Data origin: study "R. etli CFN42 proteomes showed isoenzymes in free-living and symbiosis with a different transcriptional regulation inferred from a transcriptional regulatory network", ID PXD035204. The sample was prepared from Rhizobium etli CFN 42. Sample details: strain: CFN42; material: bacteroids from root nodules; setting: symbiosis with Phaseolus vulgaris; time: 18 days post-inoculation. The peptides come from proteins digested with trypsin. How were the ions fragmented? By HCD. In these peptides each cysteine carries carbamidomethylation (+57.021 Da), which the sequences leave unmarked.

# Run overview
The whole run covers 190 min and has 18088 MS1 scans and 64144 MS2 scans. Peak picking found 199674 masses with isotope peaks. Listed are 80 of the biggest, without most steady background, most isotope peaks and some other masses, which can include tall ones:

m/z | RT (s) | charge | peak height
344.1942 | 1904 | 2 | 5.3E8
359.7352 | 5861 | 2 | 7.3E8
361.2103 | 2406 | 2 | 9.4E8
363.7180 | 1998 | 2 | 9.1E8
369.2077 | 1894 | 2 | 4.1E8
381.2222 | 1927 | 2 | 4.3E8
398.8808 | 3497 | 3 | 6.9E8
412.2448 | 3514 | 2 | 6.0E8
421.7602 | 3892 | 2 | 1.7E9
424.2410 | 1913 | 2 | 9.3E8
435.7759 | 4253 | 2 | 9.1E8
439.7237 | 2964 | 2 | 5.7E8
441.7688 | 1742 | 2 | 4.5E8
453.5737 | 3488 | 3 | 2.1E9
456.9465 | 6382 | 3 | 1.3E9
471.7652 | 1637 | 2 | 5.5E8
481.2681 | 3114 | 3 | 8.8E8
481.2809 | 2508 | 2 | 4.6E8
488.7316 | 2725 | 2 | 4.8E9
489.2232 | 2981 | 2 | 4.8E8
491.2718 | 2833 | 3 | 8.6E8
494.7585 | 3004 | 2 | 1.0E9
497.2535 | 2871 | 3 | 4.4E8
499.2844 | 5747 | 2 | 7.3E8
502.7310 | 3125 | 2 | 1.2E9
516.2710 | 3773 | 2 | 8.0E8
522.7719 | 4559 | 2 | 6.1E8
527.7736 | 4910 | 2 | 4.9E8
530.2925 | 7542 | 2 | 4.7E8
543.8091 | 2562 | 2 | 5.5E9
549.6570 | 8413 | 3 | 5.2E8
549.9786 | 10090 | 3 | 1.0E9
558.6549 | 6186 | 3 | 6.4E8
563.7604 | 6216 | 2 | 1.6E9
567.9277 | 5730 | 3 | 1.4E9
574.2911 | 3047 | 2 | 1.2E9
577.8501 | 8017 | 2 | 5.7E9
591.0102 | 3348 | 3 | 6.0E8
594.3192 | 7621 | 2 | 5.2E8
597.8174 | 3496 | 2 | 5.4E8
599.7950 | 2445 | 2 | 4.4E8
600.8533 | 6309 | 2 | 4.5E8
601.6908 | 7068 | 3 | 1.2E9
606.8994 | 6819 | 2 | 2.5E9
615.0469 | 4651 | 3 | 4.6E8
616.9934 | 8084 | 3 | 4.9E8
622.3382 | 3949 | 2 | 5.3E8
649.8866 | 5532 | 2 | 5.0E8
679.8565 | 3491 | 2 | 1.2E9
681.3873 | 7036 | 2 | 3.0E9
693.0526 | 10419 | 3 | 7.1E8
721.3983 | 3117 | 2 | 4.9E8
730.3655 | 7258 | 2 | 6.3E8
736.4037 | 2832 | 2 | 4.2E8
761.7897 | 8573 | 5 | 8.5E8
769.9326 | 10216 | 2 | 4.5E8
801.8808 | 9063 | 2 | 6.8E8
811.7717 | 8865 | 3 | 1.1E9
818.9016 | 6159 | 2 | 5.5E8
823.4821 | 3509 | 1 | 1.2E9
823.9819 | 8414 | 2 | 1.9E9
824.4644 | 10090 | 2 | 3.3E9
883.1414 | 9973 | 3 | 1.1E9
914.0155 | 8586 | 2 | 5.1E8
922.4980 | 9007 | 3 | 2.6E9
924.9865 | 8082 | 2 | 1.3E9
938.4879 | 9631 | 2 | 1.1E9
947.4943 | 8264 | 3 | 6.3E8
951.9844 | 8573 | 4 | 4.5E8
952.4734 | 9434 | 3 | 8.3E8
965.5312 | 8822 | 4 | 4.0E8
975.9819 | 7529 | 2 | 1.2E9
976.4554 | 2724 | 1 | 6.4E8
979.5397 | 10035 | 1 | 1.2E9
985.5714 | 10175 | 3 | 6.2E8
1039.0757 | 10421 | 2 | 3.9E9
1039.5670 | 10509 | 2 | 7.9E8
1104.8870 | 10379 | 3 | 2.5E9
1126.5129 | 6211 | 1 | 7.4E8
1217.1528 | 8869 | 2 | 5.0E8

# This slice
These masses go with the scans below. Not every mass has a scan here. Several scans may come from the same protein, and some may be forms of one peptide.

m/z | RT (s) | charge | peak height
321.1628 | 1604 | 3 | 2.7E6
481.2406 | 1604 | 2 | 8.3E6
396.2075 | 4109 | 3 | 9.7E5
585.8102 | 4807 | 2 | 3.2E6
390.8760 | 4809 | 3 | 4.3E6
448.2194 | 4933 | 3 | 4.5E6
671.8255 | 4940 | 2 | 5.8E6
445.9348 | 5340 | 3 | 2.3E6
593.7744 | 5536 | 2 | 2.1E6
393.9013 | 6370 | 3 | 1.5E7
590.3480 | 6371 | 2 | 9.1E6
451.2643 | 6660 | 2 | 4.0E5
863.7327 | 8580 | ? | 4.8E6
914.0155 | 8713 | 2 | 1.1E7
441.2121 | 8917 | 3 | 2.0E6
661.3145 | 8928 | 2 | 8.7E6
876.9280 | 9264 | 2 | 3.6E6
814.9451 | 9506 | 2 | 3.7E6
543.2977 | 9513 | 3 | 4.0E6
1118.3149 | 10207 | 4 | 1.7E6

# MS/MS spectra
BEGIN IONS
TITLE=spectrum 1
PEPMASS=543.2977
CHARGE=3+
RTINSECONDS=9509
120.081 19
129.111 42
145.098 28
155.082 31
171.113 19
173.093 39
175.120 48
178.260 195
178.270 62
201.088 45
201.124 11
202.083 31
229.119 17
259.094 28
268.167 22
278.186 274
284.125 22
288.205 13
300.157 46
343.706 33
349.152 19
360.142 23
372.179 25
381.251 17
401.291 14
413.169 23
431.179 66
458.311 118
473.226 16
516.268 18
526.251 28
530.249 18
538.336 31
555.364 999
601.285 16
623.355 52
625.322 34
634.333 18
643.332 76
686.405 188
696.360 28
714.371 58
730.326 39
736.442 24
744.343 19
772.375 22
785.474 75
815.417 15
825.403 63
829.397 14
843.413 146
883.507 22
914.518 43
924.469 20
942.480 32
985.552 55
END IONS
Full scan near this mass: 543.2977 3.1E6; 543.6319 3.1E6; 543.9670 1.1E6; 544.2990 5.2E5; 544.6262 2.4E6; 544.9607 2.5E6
Leading candidate: ATEEIVAEVMPGIIR
Certainty: firm, 99%
From: Glycine--tRNA ligase beta subunit (glyS, Q2KBT5)
Fragment matches:
a(2)+: 145.098
b(2)-H2O+: 155.082
VA internal: 171.113
b(2)+: 173.093
y(1)+: 175.120
AE internal: 201.088
EV-CO internal: 201.124
EV internal: 229.119
EE internal: 259.094
PGI internal: 268.167
y(5)++: 278.186
b(3)-H2O+: 284.125
y(2)+: 288.205
VAE internal: 300.157
y(6)++: 343.706
TEE internal: 360.142
EEI internal: 372.179
PGII internal: 381.251
y(3)+: 401.291
b(4)-H2O+: 413.169
b(4)+: 431.179
y(4)+: 458.311
TEEI internal: 473.226
b(5)-H2O+: 526.251
y(5)-NH3+: 538.336
y(5)+: 555.364
b(6)-H2O+: 625.322
b(6)+: 643.332
y(6)+: 686.405
b(7)-H2O+: 696.360
b(7)+: 714.371
y(7)+: 785.474
a(8)+: 815.417
b(8)-H2O+: 825.403
b(8)+: 843.413
y(8)+: 914.518
b(9)-H2O+: 924.469
b(9)+: 942.480
y(9)+: 985.552

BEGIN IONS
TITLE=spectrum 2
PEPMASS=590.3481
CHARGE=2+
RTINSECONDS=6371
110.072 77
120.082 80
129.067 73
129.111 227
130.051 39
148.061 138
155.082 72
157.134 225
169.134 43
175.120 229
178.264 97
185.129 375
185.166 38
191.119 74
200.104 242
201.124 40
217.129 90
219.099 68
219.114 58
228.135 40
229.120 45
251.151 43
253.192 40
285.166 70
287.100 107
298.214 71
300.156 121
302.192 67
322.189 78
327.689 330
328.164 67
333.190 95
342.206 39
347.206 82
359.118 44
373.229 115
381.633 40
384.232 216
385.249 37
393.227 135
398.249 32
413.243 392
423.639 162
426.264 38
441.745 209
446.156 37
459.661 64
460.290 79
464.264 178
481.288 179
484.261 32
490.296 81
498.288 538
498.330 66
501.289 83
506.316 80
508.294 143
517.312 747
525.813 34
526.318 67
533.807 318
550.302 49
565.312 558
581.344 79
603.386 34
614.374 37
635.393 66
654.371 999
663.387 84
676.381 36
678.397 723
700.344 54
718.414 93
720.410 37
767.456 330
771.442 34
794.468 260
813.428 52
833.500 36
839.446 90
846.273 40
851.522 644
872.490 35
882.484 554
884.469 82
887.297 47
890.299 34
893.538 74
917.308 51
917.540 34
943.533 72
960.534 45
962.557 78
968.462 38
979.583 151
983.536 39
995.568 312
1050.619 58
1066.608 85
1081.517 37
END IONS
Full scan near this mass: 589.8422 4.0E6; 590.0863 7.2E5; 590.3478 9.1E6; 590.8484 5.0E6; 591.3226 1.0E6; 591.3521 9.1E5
Leading candidate: LALDIHGLTAR
Certainty: firm, 99%
From: Glycine--tRNA ligase beta subunit (glyS, Q2KBT5)
Fragment matches:
imm(H): 110.072
a(2)+: 157.134
y(1)+: 175.120
b(2)+: 185.129
LD-CO internal: 201.124
LD internal: 229.120
IH internal: 251.151
b(3)+: 298.214
ALD internal: 300.156
y(6)++: 327.689
LDI internal: 342.206
y(3)+: 347.206
y(7)++: 384.232
a(4)+: 385.249
b(4)+: 413.243
y(8)++: 441.745
y(4)+: 460.290
y(9)++: 498.288
y(5)+: 517.312
y(10)++: 533.807
parent-H2O++: 581.344
a(6)+: 635.393
y(6)+: 654.371
b(6)+: 663.387
b(7)+: 720.410
y(7)+: 767.456
b(8)+: 833.500
y(8)+: 882.484
y(9)+: 995.568
y(10)+: 1066.608

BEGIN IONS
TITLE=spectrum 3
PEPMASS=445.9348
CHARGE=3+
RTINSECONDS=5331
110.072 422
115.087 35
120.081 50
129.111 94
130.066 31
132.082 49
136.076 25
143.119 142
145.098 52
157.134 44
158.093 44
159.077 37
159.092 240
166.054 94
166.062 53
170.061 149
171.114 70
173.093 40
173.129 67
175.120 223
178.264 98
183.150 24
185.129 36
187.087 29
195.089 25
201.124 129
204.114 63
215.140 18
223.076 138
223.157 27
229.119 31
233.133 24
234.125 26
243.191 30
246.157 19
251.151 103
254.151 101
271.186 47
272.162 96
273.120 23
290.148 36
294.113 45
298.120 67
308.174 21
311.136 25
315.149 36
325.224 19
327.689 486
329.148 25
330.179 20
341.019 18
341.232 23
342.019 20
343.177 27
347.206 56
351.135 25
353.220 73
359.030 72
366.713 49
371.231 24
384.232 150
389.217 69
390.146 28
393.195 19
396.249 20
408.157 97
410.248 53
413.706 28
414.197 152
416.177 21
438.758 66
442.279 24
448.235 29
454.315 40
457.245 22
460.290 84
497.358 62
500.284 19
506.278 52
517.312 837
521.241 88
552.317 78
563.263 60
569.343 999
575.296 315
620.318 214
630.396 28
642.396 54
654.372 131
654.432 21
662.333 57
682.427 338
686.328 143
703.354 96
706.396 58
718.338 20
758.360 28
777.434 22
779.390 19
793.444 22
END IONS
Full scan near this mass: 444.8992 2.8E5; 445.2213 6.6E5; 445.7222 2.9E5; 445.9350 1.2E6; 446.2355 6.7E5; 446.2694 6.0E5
Compared with scan 2, the neutral mass is about 156.10 Da heavier. The peaks in common include that scan's y(1)+, y(3)+, y(4)+, y(5)+, y(6)+, y(6)++ and y(7)++. Moved by the same mass: that scan's b(2)+ to 341.232 (b(3)+ here), b(3)+ to 454.315 (b(4)+ here), b(4)+ to 569.343 (b(5)+ here).
Leading candidate: RLALDIHGLTAR
Certainty: firm, 99%
From: Glycine--tRNA ligase beta subunit (glyS, Q2KBT5)
Fragment matches:
imm(H): 110.072
GL-CO internal: 143.119
TA-CO internal: 145.098
LA-CO internal: 157.134
y(1)-NH3+: 158.093
GL internal: 171.114
TA internal: 173.093
y(1)+: 175.120
LA internal: 185.129
HG internal: 195.089
LD-CO internal: 201.124
LT internal: 215.140
IH-CO internal: 223.157
LD internal: 229.119
y(2)+: 246.157
IH internal: 251.151
GLT-H2O internal: 254.151
GLT internal: 272.162
IHG internal: 308.174
y(6)++: 327.689
y(3)-NH3+: 330.179
b(3)+: 341.232
y(3)+: 347.206
y(7)++: 384.232
b(7)++: 410.248
b(8)++: 438.758
y(4)-H2O+: 442.279
b(4)+: 454.315
y(4)+: 460.290
y(5)-NH3+: 500.284
y(5)+: 517.312
b(5)-NH3+: 552.317
b(5)+: 569.343
y(6)+: 654.372
a(6)+: 654.432
b(6)+: 682.427

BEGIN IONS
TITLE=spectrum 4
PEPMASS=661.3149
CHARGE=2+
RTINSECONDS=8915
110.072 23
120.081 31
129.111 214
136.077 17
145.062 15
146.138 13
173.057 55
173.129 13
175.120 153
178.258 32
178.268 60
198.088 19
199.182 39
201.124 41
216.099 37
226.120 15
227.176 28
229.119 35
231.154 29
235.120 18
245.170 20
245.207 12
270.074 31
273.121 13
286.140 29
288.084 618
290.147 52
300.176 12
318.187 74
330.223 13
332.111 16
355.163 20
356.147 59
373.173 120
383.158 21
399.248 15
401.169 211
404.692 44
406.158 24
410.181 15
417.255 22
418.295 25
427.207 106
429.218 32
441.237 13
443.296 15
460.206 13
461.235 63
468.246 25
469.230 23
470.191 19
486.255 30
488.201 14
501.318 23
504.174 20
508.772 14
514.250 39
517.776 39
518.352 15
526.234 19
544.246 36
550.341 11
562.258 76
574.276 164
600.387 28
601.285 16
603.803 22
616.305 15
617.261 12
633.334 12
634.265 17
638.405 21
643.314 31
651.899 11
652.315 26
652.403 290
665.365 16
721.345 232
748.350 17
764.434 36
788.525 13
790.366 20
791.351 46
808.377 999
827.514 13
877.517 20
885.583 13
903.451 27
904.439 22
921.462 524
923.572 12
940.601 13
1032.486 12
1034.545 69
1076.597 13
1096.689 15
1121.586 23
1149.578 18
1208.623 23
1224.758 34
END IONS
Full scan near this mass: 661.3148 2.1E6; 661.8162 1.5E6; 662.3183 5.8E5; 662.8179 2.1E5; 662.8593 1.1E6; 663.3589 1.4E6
Leading candidate: DGDLLSFFHDR
Certainty: firm, 99%
From: Glycine--tRNA ligase beta subunit (glyS, Q2KBT5)
Fragment matches:
imm(H): 110.072
imm(F): 120.081
a(2)+: 145.062
b(2)+: 173.057
LS-CO internal: 173.129
y(1)+: 175.120
LL-CO internal: 199.182
LS internal: 201.124
LL internal: 227.176
DL internal: 229.119
b(3)-H2O+: 270.074
y(2)-NH3+: 273.121
GDL internal: 286.140
b(3)+: 288.084
y(2)+: 290.147
a(4)+: 373.173
b(4)-H2O+: 383.158
b(4)+: 401.169
y(6)++: 404.692
y(3)-NH3+: 410.181
y(3)+: 427.207
y(7)++: 461.235
a(5)+: 486.255
y(8)-H2O++: 508.772
b(5)+: 514.250
y(8)++: 517.776
y(4)+: 574.276
b(6)+: 601.285
y(10)++: 603.803
parent-H2O++: 652.315
y(5)+: 721.345
b(7)+: 748.350
y(6)-H2O+: 790.366
y(6)-NH3+: 791.351
y(6)+: 808.377
y(7)-H2O+: 903.451
y(7)-NH3+: 904.439
y(7)+: 921.462
b(9)+: 1032.486
y(8)+: 1034.545
y(9)+: 1149.578

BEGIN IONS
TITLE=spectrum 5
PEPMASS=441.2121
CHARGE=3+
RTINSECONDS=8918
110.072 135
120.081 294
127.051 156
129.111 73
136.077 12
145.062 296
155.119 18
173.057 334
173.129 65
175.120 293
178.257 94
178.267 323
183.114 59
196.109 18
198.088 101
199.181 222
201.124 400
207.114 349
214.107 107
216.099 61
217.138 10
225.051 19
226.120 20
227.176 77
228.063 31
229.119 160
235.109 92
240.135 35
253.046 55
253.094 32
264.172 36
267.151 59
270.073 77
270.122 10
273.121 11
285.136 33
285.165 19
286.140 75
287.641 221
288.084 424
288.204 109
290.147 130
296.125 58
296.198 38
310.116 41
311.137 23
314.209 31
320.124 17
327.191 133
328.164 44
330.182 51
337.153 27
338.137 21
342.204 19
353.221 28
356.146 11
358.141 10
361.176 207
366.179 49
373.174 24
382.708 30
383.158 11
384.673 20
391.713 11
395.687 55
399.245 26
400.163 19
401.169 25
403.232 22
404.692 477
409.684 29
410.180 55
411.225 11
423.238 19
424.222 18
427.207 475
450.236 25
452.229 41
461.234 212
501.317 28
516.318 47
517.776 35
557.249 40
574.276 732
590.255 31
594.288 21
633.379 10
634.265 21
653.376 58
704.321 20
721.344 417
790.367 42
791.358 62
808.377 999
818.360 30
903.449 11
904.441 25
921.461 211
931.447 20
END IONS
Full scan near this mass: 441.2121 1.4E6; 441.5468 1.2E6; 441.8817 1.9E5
Same neutral mass as scan 4, at another charge and at about the same time. Shared peaks include that scan's y(3)+, y(4)+, y(5)+, y(6)+, y(6)++, y(7)+, y(7)++ and y(8)++.
Leading candidate: DGDLLSFFHDR
Certainty: firm, 99%
From: Glycine--tRNA ligase beta subunit (glyS, Q2KBT5)
Fragment matches:
imm(H): 110.072
imm(F): 120.081
a(2)+: 145.062
b(2)+: 173.057
LS-CO internal: 173.129
y(1)+: 175.120
LS-H2O internal: 183.114
LL-CO internal: 199.181
LS internal: 201.124
SF-CO internal: 207.114
y(3)++: 214.107
LL internal: 227.176
DL internal: 229.119
SF internal: 235.109
HD internal: 253.094
b(3)-H2O+: 270.073
y(2)-NH3+: 273.121
FH internal: 285.136
GDL internal: 286.140
y(4)++: 287.641
b(3)+: 288.084
y(2)+: 290.147
LLS-H2O internal: 296.198
LLS internal: 314.209
DLL internal: 342.204
y(5)++: 361.176
a(4)+: 373.174
b(4)-H2O+: 383.158
y(6)-H2O++: 395.687
FHD internal: 400.163
b(4)+: 401.169
y(6)++: 404.692
y(3)-NH3+: 410.180
y(3)+: 427.207
y(7)-H2O++: 452.229
y(7)++: 461.234
y(8)++: 517.776
y(4)-NH3+: 557.249
y(4)+: 574.276
y(5)-NH3+: 704.321
y(5)+: 721.344
y(6)-H2O+: 790.367
y(6)-NH3+: 791.358
y(6)+: 808.377
y(7)-H2O+: 903.449
y(7)-NH3+: 904.441
y(7)+: 921.461

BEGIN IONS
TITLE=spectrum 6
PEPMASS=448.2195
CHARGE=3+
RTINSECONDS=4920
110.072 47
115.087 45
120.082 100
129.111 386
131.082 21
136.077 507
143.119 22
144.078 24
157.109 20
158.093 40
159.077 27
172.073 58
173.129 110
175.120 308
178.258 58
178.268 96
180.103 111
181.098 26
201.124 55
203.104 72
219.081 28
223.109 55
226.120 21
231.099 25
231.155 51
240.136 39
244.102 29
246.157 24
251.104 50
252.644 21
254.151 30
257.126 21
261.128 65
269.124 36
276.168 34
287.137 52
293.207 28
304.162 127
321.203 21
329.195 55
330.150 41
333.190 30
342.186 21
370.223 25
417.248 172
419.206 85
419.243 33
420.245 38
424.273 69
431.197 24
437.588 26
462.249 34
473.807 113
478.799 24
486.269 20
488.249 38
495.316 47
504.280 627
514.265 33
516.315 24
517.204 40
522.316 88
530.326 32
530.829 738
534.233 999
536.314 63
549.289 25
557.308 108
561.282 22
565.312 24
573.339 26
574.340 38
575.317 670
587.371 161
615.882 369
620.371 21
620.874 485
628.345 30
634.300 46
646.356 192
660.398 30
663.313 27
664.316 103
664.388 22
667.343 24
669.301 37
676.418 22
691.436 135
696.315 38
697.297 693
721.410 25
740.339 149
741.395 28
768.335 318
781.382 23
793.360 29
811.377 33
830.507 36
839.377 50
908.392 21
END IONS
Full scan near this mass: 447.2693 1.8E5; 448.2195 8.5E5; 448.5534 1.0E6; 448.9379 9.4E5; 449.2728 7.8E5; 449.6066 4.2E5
Leading candidate: RFDDYAASLER
Certainty: firm, 99%
From: Glycine--tRNA ligase beta subunit (glyS, Q2KBT5)
Fragment matches:
imm(F): 120.082
AS-CO internal: 131.082
imm(Y): 136.077
b(2)-NH3++: 144.078
y(1)-H2O+: 157.109
y(1)-NH3+: 158.093
AS internal: 159.077
SL-CO internal: 173.129
y(1)+: 175.120
SL internal: 201.124
y(4)++: 252.644
y(2)-NH3+: 287.137
y(2)+: 304.162
y(3)+: 417.248
b(3)+: 419.206
y(4)-H2O+: 486.269
y(4)+: 504.280
b(4)-NH3+: 517.204
b(4)+: 534.233
y(5)-H2O+: 557.308
y(5)+: 575.317
y(6)-H2O+: 628.345
y(6)+: 646.356
a(5)+: 669.301
b(5)+: 697.297
a(6)+: 740.339
b(6)+: 768.335
a(7)+: 811.377
b(7)+: 839.377
b(8)-H2O+: 908.392

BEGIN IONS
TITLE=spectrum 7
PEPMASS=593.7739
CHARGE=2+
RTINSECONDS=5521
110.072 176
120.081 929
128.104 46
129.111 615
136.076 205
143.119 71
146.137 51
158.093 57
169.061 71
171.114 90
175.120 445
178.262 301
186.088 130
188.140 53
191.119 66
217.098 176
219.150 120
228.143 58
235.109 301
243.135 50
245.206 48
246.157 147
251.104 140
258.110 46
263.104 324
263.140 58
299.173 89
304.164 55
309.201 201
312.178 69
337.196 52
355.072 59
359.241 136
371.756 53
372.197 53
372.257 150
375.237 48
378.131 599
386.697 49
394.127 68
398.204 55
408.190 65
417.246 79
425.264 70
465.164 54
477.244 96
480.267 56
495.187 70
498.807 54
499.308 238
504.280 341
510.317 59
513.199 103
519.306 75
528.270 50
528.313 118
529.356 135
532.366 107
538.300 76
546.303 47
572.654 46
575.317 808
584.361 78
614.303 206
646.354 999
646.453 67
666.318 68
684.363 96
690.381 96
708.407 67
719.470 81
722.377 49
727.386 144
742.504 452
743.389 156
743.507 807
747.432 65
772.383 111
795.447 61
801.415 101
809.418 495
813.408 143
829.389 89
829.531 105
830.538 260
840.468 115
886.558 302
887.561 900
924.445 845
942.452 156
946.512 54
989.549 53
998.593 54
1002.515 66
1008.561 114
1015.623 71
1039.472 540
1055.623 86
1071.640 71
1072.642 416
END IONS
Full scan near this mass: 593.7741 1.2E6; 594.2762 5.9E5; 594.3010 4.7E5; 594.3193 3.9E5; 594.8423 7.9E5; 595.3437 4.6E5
Relative to scan 6, this peptide measures about 156.10 Da lighter. The peaks in common include scan 6's y(1)+, y(2)+, y(3)+, y(4)+, y(5)+ and y(6)+. Shifted by that mass: that scan's b(3)+ to 263.104 (b(2)+ here), b(4)+ to 378.131 (b(3)+ here).
Leading candidate: FDDYAASLER
Certainty: firm, 99%
From: Glycine--tRNA ligase beta subunit (glyS, Q2KBT5)
Fragment matches:
imm(F): 120.081
imm(Y): 136.076
y(1)-NH3+: 158.093
y(1)+: 175.120
a(2)+: 235.109
b(2)+: 263.104
y(2)+: 304.164
b(3)+: 378.131
DDY internal: 394.127
y(3)+: 417.246
DDYA internal: 465.164
y(4)+: 504.280
y(5)+: 575.317
y(6)+: 646.354
y(7)+: 809.418
y(8)+: 924.445
y(9)+: 1039.472

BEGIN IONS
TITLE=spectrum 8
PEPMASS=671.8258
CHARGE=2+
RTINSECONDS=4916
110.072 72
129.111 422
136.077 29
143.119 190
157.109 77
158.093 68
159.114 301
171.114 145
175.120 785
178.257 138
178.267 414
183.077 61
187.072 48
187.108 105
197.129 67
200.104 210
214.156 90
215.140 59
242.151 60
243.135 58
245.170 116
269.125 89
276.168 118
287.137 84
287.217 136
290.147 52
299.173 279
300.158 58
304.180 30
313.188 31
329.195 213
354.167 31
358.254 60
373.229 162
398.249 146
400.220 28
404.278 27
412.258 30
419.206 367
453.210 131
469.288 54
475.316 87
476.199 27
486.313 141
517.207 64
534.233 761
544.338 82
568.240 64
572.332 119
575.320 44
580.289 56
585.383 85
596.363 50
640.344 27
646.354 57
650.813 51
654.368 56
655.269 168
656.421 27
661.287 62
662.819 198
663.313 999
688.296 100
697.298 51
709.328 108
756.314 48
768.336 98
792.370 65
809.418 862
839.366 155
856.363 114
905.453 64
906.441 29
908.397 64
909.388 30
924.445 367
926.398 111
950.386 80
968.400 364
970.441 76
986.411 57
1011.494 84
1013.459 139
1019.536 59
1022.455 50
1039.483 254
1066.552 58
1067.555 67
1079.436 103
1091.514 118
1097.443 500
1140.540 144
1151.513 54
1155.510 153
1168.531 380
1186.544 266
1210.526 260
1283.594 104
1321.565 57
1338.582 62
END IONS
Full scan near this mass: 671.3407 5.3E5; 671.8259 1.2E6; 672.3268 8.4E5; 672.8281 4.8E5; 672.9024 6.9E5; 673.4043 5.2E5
The same neutral mass as scan 6, in a different charge state and at about the same time. The peaks in common include scan 6's b(3)+, b(4)+, b(5)+, b(6)+, b(7)+, y(1)+, y(5)+ and y(6)+.
Leading candidate: RFDDYAASLER
Certainty: firm, 99%
From: Glycine--tRNA ligase beta subunit (glyS, Q2KBT5)
Fragment matches:
imm(Y): 136.077
y(1)-H2O+: 157.109
y(1)-NH3+: 158.093
y(1)+: 175.120
LE-CO internal: 215.140
LE internal: 243.135
y(2)-NH3+: 287.137
b(2)+: 304.180
y(3)-NH3+: 400.220
b(3)+: 419.206
b(4)-NH3+: 517.207
b(4)+: 534.233
y(5)+: 575.320
y(6)+: 646.354
parent-H2O++: 662.819
parent-NH3++: 663.313
b(5)+: 697.298
b(6)+: 768.336
y(7)+: 809.418
b(7)+: 839.366
y(8)-H2O+: 906.441
b(8)-H2O+: 908.397
y(8)+: 924.445
b(8)+: 926.398
a(9)+: 1011.494
b(9)-NH3+: 1022.455
b(9)+: 1039.483
a(10)+: 1140.540
b(10)-NH3+: 1151.513
b(10)+: 1168.531
y(10)+: 1186.544

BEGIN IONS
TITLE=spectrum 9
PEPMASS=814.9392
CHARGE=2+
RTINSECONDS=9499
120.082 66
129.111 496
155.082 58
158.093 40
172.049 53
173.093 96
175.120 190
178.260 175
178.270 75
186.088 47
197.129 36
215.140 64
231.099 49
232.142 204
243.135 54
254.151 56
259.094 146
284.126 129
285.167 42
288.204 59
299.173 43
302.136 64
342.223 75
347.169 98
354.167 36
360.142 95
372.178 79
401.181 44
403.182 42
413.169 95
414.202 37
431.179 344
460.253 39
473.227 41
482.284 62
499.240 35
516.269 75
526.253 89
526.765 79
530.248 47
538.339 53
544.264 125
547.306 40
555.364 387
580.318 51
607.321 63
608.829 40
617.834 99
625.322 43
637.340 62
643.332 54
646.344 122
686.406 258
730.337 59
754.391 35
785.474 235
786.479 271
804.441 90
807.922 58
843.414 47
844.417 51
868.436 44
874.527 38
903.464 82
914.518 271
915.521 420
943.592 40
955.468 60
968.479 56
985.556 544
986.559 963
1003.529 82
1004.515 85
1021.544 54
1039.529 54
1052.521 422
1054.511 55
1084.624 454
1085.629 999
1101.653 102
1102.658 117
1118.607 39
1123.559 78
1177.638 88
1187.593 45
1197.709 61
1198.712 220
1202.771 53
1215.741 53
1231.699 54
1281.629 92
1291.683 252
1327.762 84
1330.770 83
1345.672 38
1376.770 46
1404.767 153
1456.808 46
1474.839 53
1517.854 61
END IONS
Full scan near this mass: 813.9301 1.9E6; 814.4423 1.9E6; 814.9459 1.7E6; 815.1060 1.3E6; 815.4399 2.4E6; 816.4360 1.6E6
Leading candidate: ATEEIVAEVMPGIIR with an M+1 precursor
Certainty: good, 90%
From: Glycine--tRNA ligase beta subunit (glyS, Q2KBT5)
Fragment matches:
b(2)-H2O+: 155.082
y(1)-NH3+: 158.093
b(2)+: 173.093
y(1)+: 175.120
b(3)-H2O+: 284.126
y(2)+: 288.204
b(3)+: 302.136
EEI-H2O internal: 354.167
TEE internal: 360.142
EEI internal: 372.178
a(4)+: 403.182
b(4)-H2O+: 413.169
b(4)+: 431.179
TEEI internal: 473.227
a(5)+: 516.269
b(5)-H2O+: 526.253
y(5)-NH3+: 538.339
b(5)+: 544.264
y(5)+: 555.364
b(6)-H2O+: 625.322
b(6)+: 643.332
y(6)+: 686.406
y(7)+: 785.474
y(7)+ isotope: 786.479
b(8)+: 843.414
b(8)+ isotope: 844.417
y(8)+: 914.518
y(8)+ isotope: 915.521
y(9)+: 985.556
y(9)+ isotope: 986.559
y(10)+: 1084.624
y(10)+ isotope: 1085.629
y(11)+: 1197.709
y(11)+ isotope: 1198.712

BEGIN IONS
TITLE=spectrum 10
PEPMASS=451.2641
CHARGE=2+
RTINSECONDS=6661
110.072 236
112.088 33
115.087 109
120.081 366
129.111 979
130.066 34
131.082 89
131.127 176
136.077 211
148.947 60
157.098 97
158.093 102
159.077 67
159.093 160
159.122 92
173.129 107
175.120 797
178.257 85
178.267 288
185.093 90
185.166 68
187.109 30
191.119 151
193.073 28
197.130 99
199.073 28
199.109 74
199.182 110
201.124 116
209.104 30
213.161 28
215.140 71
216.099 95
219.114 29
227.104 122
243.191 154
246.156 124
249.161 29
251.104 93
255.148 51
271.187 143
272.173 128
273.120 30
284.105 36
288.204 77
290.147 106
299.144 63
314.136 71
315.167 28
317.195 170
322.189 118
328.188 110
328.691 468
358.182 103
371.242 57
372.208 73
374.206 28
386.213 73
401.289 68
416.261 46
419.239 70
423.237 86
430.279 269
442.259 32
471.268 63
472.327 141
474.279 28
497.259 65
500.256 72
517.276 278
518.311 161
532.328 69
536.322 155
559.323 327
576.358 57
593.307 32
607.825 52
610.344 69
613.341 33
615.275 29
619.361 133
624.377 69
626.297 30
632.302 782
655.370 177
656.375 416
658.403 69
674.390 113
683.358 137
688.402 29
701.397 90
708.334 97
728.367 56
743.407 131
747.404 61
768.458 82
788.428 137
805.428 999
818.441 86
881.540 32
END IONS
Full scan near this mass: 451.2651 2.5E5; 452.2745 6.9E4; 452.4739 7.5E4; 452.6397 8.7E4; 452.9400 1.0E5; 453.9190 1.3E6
Leading candidate: no reliable match

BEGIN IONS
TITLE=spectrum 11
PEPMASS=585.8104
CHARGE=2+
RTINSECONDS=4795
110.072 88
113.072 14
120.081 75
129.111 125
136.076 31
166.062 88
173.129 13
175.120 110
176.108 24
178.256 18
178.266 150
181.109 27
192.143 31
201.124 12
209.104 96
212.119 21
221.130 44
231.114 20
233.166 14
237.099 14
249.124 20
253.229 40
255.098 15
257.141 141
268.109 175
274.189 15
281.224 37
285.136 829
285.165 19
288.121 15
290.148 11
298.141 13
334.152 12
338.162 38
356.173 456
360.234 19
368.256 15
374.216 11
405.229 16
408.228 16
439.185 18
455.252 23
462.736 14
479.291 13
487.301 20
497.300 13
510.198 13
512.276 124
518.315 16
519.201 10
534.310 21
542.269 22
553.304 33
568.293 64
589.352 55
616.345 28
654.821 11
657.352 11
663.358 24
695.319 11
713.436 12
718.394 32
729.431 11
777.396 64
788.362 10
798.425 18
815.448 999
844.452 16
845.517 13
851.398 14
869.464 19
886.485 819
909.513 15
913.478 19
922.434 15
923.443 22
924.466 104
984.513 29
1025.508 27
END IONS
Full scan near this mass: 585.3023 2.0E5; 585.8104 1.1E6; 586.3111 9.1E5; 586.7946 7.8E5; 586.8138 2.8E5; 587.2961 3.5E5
Leading candidate: FHAPEAIMVR
Certainty: firm, 99%
From: Glycine--tRNA ligase beta subunit (glyS, Q2KBT5)
Fragment matches:
imm(H): 110.072
imm(F): 120.081
y(1)+: 175.120
HA-CO internal: 181.109
HA internal: 209.104
a(2)+: 257.141
y(2)+: 274.189
b(2)+: 285.136
APE internal: 298.141
b(3)-H2O+: 338.162
b(3)+: 356.173
y(3)+: 405.229
y(7)++: 408.228
y(9)++: 512.276
y(4)+: 518.315
PEAIM internal: 542.269
y(5)+: 589.352
y(6)+: 718.394
y(7)-NH3+: 798.425
y(7)+: 815.448
y(8)-NH3+: 869.464
y(8)+: 886.485

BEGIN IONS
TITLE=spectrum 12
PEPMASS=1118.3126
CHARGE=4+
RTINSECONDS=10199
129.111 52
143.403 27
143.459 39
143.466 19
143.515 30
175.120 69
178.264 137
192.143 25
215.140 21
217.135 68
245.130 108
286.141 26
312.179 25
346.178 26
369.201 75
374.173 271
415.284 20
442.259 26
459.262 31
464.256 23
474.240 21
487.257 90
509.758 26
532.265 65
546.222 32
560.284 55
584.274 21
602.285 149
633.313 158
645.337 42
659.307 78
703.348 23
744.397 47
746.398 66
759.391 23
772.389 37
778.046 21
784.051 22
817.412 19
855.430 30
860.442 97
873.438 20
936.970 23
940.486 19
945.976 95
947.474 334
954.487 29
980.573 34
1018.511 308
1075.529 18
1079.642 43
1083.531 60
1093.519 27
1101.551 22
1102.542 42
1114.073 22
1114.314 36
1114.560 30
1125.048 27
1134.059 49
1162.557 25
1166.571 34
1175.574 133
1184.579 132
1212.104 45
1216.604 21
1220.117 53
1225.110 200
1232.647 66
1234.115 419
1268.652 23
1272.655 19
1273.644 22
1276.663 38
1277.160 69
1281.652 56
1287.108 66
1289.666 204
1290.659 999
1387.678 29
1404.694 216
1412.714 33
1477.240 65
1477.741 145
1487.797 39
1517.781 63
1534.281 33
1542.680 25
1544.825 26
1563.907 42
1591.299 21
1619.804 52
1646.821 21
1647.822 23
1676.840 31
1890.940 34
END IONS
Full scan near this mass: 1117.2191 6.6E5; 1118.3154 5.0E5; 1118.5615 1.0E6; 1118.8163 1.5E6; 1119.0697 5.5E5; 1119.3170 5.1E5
Leading candidate: WVRPLQSIVCTFGPEHEETTVIPFEIDGITASNITYGHR
Certainty: firm, 99%
From: Glycine--tRNA ligase beta subunit (glyS, Q2KBT5)
Fragment matches:
y(1)+: 175.120
IT internal: 215.140
PF-CO internal: 217.135
PF internal: 245.130
IDG internal: 286.141
y(2)+: 312.179
y(3)+: 369.201
PFE internal: 374.173
b(3)+: 442.259
y(8)++: 474.240
IPFE internal: 487.257
y(9)++: 509.758
y(4)+: 532.265
y(10)++: 560.284
PFEID internal: 602.285
y(5)+: 633.313
y(12)++: 645.337
PFEIDG internal: 659.307
b(12)++: 744.397
y(6)+: 746.398
y(14)++: 759.391
y(7)+: 860.442
y(17)-H2O++: 936.970
y(17)++: 945.976
y(8)+: 947.474
b(16)++: 954.487
b(8)+: 980.573
y(9)+: 1018.511
b(9)+: 1079.642
b(18)++: 1083.531
y(10)-H2O+: 1101.551
y(10)-NH3+: 1102.542
b(19)-H2O++: 1125.048
b(19)++: 1134.059
b(20)-H2O++: 1175.574
b(20)++: 1184.579
b(21)-H2O++: 1225.110
y(11)+: 1232.647
b(21)++: 1234.115
b(22)-H2O++: 1281.652
y(12)+: 1289.666
b(22)++: 1290.659
y(13)-NH3+: 1387.678
y(13)+: 1404.694
b(24)++: 1412.714
b(25)++: 1477.240
b(25)++ isotope: 1477.741
b(12)+: 1487.797
y(14)+: 1517.781
b(13)+: 1544.825
b(27)++: 1591.299
b(28)++: 1619.804
y(15)+: 1646.821
y(15)+ isotope: 1647.822
y(17)+: 1890.940

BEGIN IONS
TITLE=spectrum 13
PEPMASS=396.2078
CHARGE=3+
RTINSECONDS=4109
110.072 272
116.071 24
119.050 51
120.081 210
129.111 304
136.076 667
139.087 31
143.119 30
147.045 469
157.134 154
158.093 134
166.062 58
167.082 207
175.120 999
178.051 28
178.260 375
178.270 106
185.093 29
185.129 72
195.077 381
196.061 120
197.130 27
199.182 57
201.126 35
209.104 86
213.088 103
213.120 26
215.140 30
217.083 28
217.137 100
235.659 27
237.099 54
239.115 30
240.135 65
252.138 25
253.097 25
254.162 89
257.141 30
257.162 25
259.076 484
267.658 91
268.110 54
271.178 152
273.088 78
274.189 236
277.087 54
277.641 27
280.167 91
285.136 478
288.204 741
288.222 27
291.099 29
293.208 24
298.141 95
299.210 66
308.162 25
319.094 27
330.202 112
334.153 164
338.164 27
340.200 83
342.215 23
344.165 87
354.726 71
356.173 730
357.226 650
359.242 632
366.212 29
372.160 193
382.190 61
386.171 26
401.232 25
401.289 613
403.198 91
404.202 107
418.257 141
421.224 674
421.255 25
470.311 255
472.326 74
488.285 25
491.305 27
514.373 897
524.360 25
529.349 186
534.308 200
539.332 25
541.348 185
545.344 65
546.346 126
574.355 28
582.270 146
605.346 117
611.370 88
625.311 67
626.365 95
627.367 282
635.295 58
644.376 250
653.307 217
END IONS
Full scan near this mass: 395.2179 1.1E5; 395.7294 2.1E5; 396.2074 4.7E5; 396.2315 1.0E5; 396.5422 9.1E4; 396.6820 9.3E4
Against scan 11, this peptide measures about 16.00 Da heavier. Shared peaks include that scan's b(2)+, b(3)+, y(1)+ and y(2)+. Shifted by that mass: scan 11's y(3)+ to 421.224, y(4)+ to 534.308, y(5)+ to 605.346.
Leading candidate: FHAPEAIM[Oxidation]VR
Certainty: firm, 99%
From: Glycine--tRNA ligase beta subunit (glyS, Q2KBT5)
Fragment matches:
imm(H): 110.072
imm(F): 120.081
y(1)-NH3+: 158.093
y(1)+: 175.120
y(4)-CH4SO++: 235.659
a(2)+: 257.141
y(2)-NH3+: 257.162
y(4)++: 267.658
y(2)+: 274.189
b(2)+: 285.136
APE internal: 298.141
b(3)-H2O+: 338.164
b(3)+: 356.173
y(3)-CH4SO+: 357.226
y(3)-NH3+: 404.202
y(3)+: 421.224
y(4)-CH4SO+: 470.311
y(4)+: 534.308
y(5)-CH4SO+: 541.348
b(5)+: 582.270
y(5)+: 605.346
a(6)+: 625.311
b(6)-H2O+: 635.295
b(6)+: 653.307

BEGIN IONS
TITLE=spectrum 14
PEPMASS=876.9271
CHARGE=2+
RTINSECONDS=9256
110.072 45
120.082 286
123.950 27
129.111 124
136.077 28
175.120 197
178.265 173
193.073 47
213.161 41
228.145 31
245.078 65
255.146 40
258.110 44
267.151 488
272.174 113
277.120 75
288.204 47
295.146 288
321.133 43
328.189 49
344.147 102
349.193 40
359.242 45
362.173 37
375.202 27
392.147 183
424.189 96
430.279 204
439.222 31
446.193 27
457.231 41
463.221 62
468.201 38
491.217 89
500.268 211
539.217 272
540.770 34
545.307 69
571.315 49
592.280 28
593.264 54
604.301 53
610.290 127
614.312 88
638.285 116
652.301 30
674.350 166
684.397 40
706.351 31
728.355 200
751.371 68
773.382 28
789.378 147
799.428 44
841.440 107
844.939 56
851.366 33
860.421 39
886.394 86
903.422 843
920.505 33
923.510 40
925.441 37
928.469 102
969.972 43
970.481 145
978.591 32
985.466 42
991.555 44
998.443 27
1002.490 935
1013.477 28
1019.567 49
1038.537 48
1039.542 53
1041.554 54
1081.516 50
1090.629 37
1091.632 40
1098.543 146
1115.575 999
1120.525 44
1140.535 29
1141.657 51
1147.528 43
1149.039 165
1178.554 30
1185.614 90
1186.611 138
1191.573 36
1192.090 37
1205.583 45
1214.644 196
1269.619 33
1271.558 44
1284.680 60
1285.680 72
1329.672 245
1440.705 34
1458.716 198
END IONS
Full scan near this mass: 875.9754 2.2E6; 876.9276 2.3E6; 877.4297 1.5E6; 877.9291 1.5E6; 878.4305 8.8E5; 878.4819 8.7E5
Leading candidate: FFEDVLVNDEDAAIR
Certainty: firm, 99%
From: Glycine--tRNA ligase beta subunit (glyS, Q2KBT5)
Fragment matches:
imm(F): 120.082
y(1)+: 175.120
VL internal: 213.161
ED internal: 245.078
DAA internal: 258.110
a(2)+: 267.151
FE internal: 277.120
y(2)+: 288.204
b(2)+: 295.146
DVL internal: 328.189
EDV internal: 344.147
y(3)+: 359.242
FED internal: 392.147
b(3)+: 424.189
y(4)+: 430.279
EDVL internal: 457.231
FEDV internal: 491.217
b(4)+: 539.217
y(5)+: 545.307
a(5)+: 610.290
b(5)+: 638.285
y(6)+: 674.350
b(6)+: 751.371
y(7)+: 789.378
y(8)-NH3+: 886.394
y(8)+: 903.422
y(9)-NH3+: 985.466
y(9)+: 1002.490
y(10)-NH3+: 1098.543
y(10)+: 1115.575
y(11)+: 1214.644
y(12)+: 1329.672
y(13)-H2O+: 1440.705
y(13)+: 1458.716

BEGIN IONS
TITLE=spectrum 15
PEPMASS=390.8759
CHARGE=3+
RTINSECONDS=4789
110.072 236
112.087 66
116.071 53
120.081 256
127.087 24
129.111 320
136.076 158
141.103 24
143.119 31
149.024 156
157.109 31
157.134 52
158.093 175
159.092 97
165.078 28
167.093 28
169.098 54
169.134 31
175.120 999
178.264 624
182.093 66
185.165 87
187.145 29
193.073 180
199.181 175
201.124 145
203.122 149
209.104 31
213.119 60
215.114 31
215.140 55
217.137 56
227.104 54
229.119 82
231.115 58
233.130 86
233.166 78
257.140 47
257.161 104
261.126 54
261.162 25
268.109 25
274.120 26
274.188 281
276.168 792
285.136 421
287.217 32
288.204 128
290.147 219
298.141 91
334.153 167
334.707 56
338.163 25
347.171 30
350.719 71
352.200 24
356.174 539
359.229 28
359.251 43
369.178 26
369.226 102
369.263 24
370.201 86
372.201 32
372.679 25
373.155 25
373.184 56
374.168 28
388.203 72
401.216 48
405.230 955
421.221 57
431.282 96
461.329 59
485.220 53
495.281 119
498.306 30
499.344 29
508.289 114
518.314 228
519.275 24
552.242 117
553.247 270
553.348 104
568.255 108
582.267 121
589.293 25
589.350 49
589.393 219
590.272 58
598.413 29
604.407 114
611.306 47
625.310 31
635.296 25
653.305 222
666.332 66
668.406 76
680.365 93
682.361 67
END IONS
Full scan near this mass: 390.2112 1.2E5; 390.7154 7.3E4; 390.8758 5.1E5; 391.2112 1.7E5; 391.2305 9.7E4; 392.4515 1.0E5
Same neutral mass as scan 11, in a different charge state and at about the same time. Recurring here: that scan's b(2)+, b(3)+, y(1)+, y(2)+, y(3)+, y(4)+ and y(5)+.
Leading candidate: FHAPEAIMVR
Certainty: firm, 99%
From: Glycine--tRNA ligase beta subunit (glyS, Q2KBT5)
Fragment matches:
imm(H): 110.072
imm(R-NH3): 112.087
imm(F): 120.081
y(1)-H2O+: 157.109
y(1)-NH3+: 158.093
y(1)+: 175.120
a(2)+: 257.140
y(2)-NH3+: 257.161
y(2)+: 274.188
b(2)+: 285.136
APE internal: 298.141
b(3)-H2O+: 338.163
b(3)+: 356.174
APEA internal: 369.178
y(3)-NH3+: 388.203
y(3)+: 405.230
y(4)+: 518.314
b(5)+: 582.267
y(5)+: 589.350
a(6)+: 625.310
b(6)-H2O+: 635.296
b(6)+: 653.305

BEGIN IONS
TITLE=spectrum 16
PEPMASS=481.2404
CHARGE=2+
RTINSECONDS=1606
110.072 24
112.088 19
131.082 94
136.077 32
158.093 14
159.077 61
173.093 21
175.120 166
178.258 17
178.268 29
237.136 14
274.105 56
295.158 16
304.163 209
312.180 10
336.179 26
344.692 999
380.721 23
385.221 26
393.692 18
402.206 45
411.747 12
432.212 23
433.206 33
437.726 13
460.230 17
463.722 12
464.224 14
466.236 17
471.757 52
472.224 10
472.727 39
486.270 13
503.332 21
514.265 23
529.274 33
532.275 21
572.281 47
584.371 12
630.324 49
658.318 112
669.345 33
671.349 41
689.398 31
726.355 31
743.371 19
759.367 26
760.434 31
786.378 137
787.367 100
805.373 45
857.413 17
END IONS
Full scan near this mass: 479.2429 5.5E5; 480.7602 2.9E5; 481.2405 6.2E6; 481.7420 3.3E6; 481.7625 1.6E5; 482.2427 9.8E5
Leading candidate: SADVREER
Certainty: firm, 99%
From: Glycine--tRNA ligase beta subunit (glyS, Q2KBT5)
Fragment matches:
imm(R-NH3): 112.088
a(2)+: 131.082
y(1)-NH3+: 158.093
b(2)+: 159.077
y(1)+: 175.120
b(3)+: 274.105
y(4)++: 295.158
y(2)+: 304.163
y(5)-NH3++: 336.179
y(5)++: 344.692
VRE internal: 385.221
y(6)-NH3++: 393.692
y(6)++: 402.206
y(3)+: 433.206
y(7)++: 437.726
parent-NH3++: 472.727
VREE internal: 514.265
b(5)+: 529.274
y(4)-NH3+: 572.281
a(6)+: 630.324
b(6)+: 658.318
y(5)-NH3+: 671.349
a(7)+: 759.367
y(6)-NH3+: 786.378
b(7)+: 787.367
y(7)-NH3+: 857.413

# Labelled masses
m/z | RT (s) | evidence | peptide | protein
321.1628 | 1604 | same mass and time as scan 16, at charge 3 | SADVREER | glyS
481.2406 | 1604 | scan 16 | SADVREER | glyS
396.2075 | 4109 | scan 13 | FHAPEAIM[Oxidation]VR | glyS
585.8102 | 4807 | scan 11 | FHAPEAIMVR | glyS
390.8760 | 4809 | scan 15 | FHAPEAIMVR | glyS
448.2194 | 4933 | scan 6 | RFDDYAASLER | glyS
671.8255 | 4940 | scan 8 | RFDDYAASLER | glyS
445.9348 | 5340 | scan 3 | RLALDIHGLTAR | glyS
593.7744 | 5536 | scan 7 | FDDYAASLER | glyS
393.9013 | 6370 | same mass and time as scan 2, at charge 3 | LALDIHGLTAR | glyS
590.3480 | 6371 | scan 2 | LALDIHGLTAR | glyS
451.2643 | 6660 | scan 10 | unlabelled | -
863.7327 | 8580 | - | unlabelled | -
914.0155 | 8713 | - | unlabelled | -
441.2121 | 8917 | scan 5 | DGDLLSFFHDR | glyS
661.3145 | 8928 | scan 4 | DGDLLSFFHDR | glyS
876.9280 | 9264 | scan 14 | FFEDVLVNDEDAAIR | glyS
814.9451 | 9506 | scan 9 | ATEEIVAEVMPGIIR with an M+1 precursor | glyS
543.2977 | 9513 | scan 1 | ATEEIVAEVMPGIIR | glyS
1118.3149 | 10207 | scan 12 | WVRPLQSIVCTFGPEHEETTVIPFEIDGITASNITYGHR | glyS

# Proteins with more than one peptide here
- Scans 1, 2, 3, 4, 5, 6, 7, 8, 9, 11, 12, 13, 14, 15 and 16: 10 peptides of Glycine--tRNA ligase beta subunit (glyS, Q2KBT5). These scans cover residues 51-70, 119-133, 155-214, 532-542 and 665-679 of its 704 residues.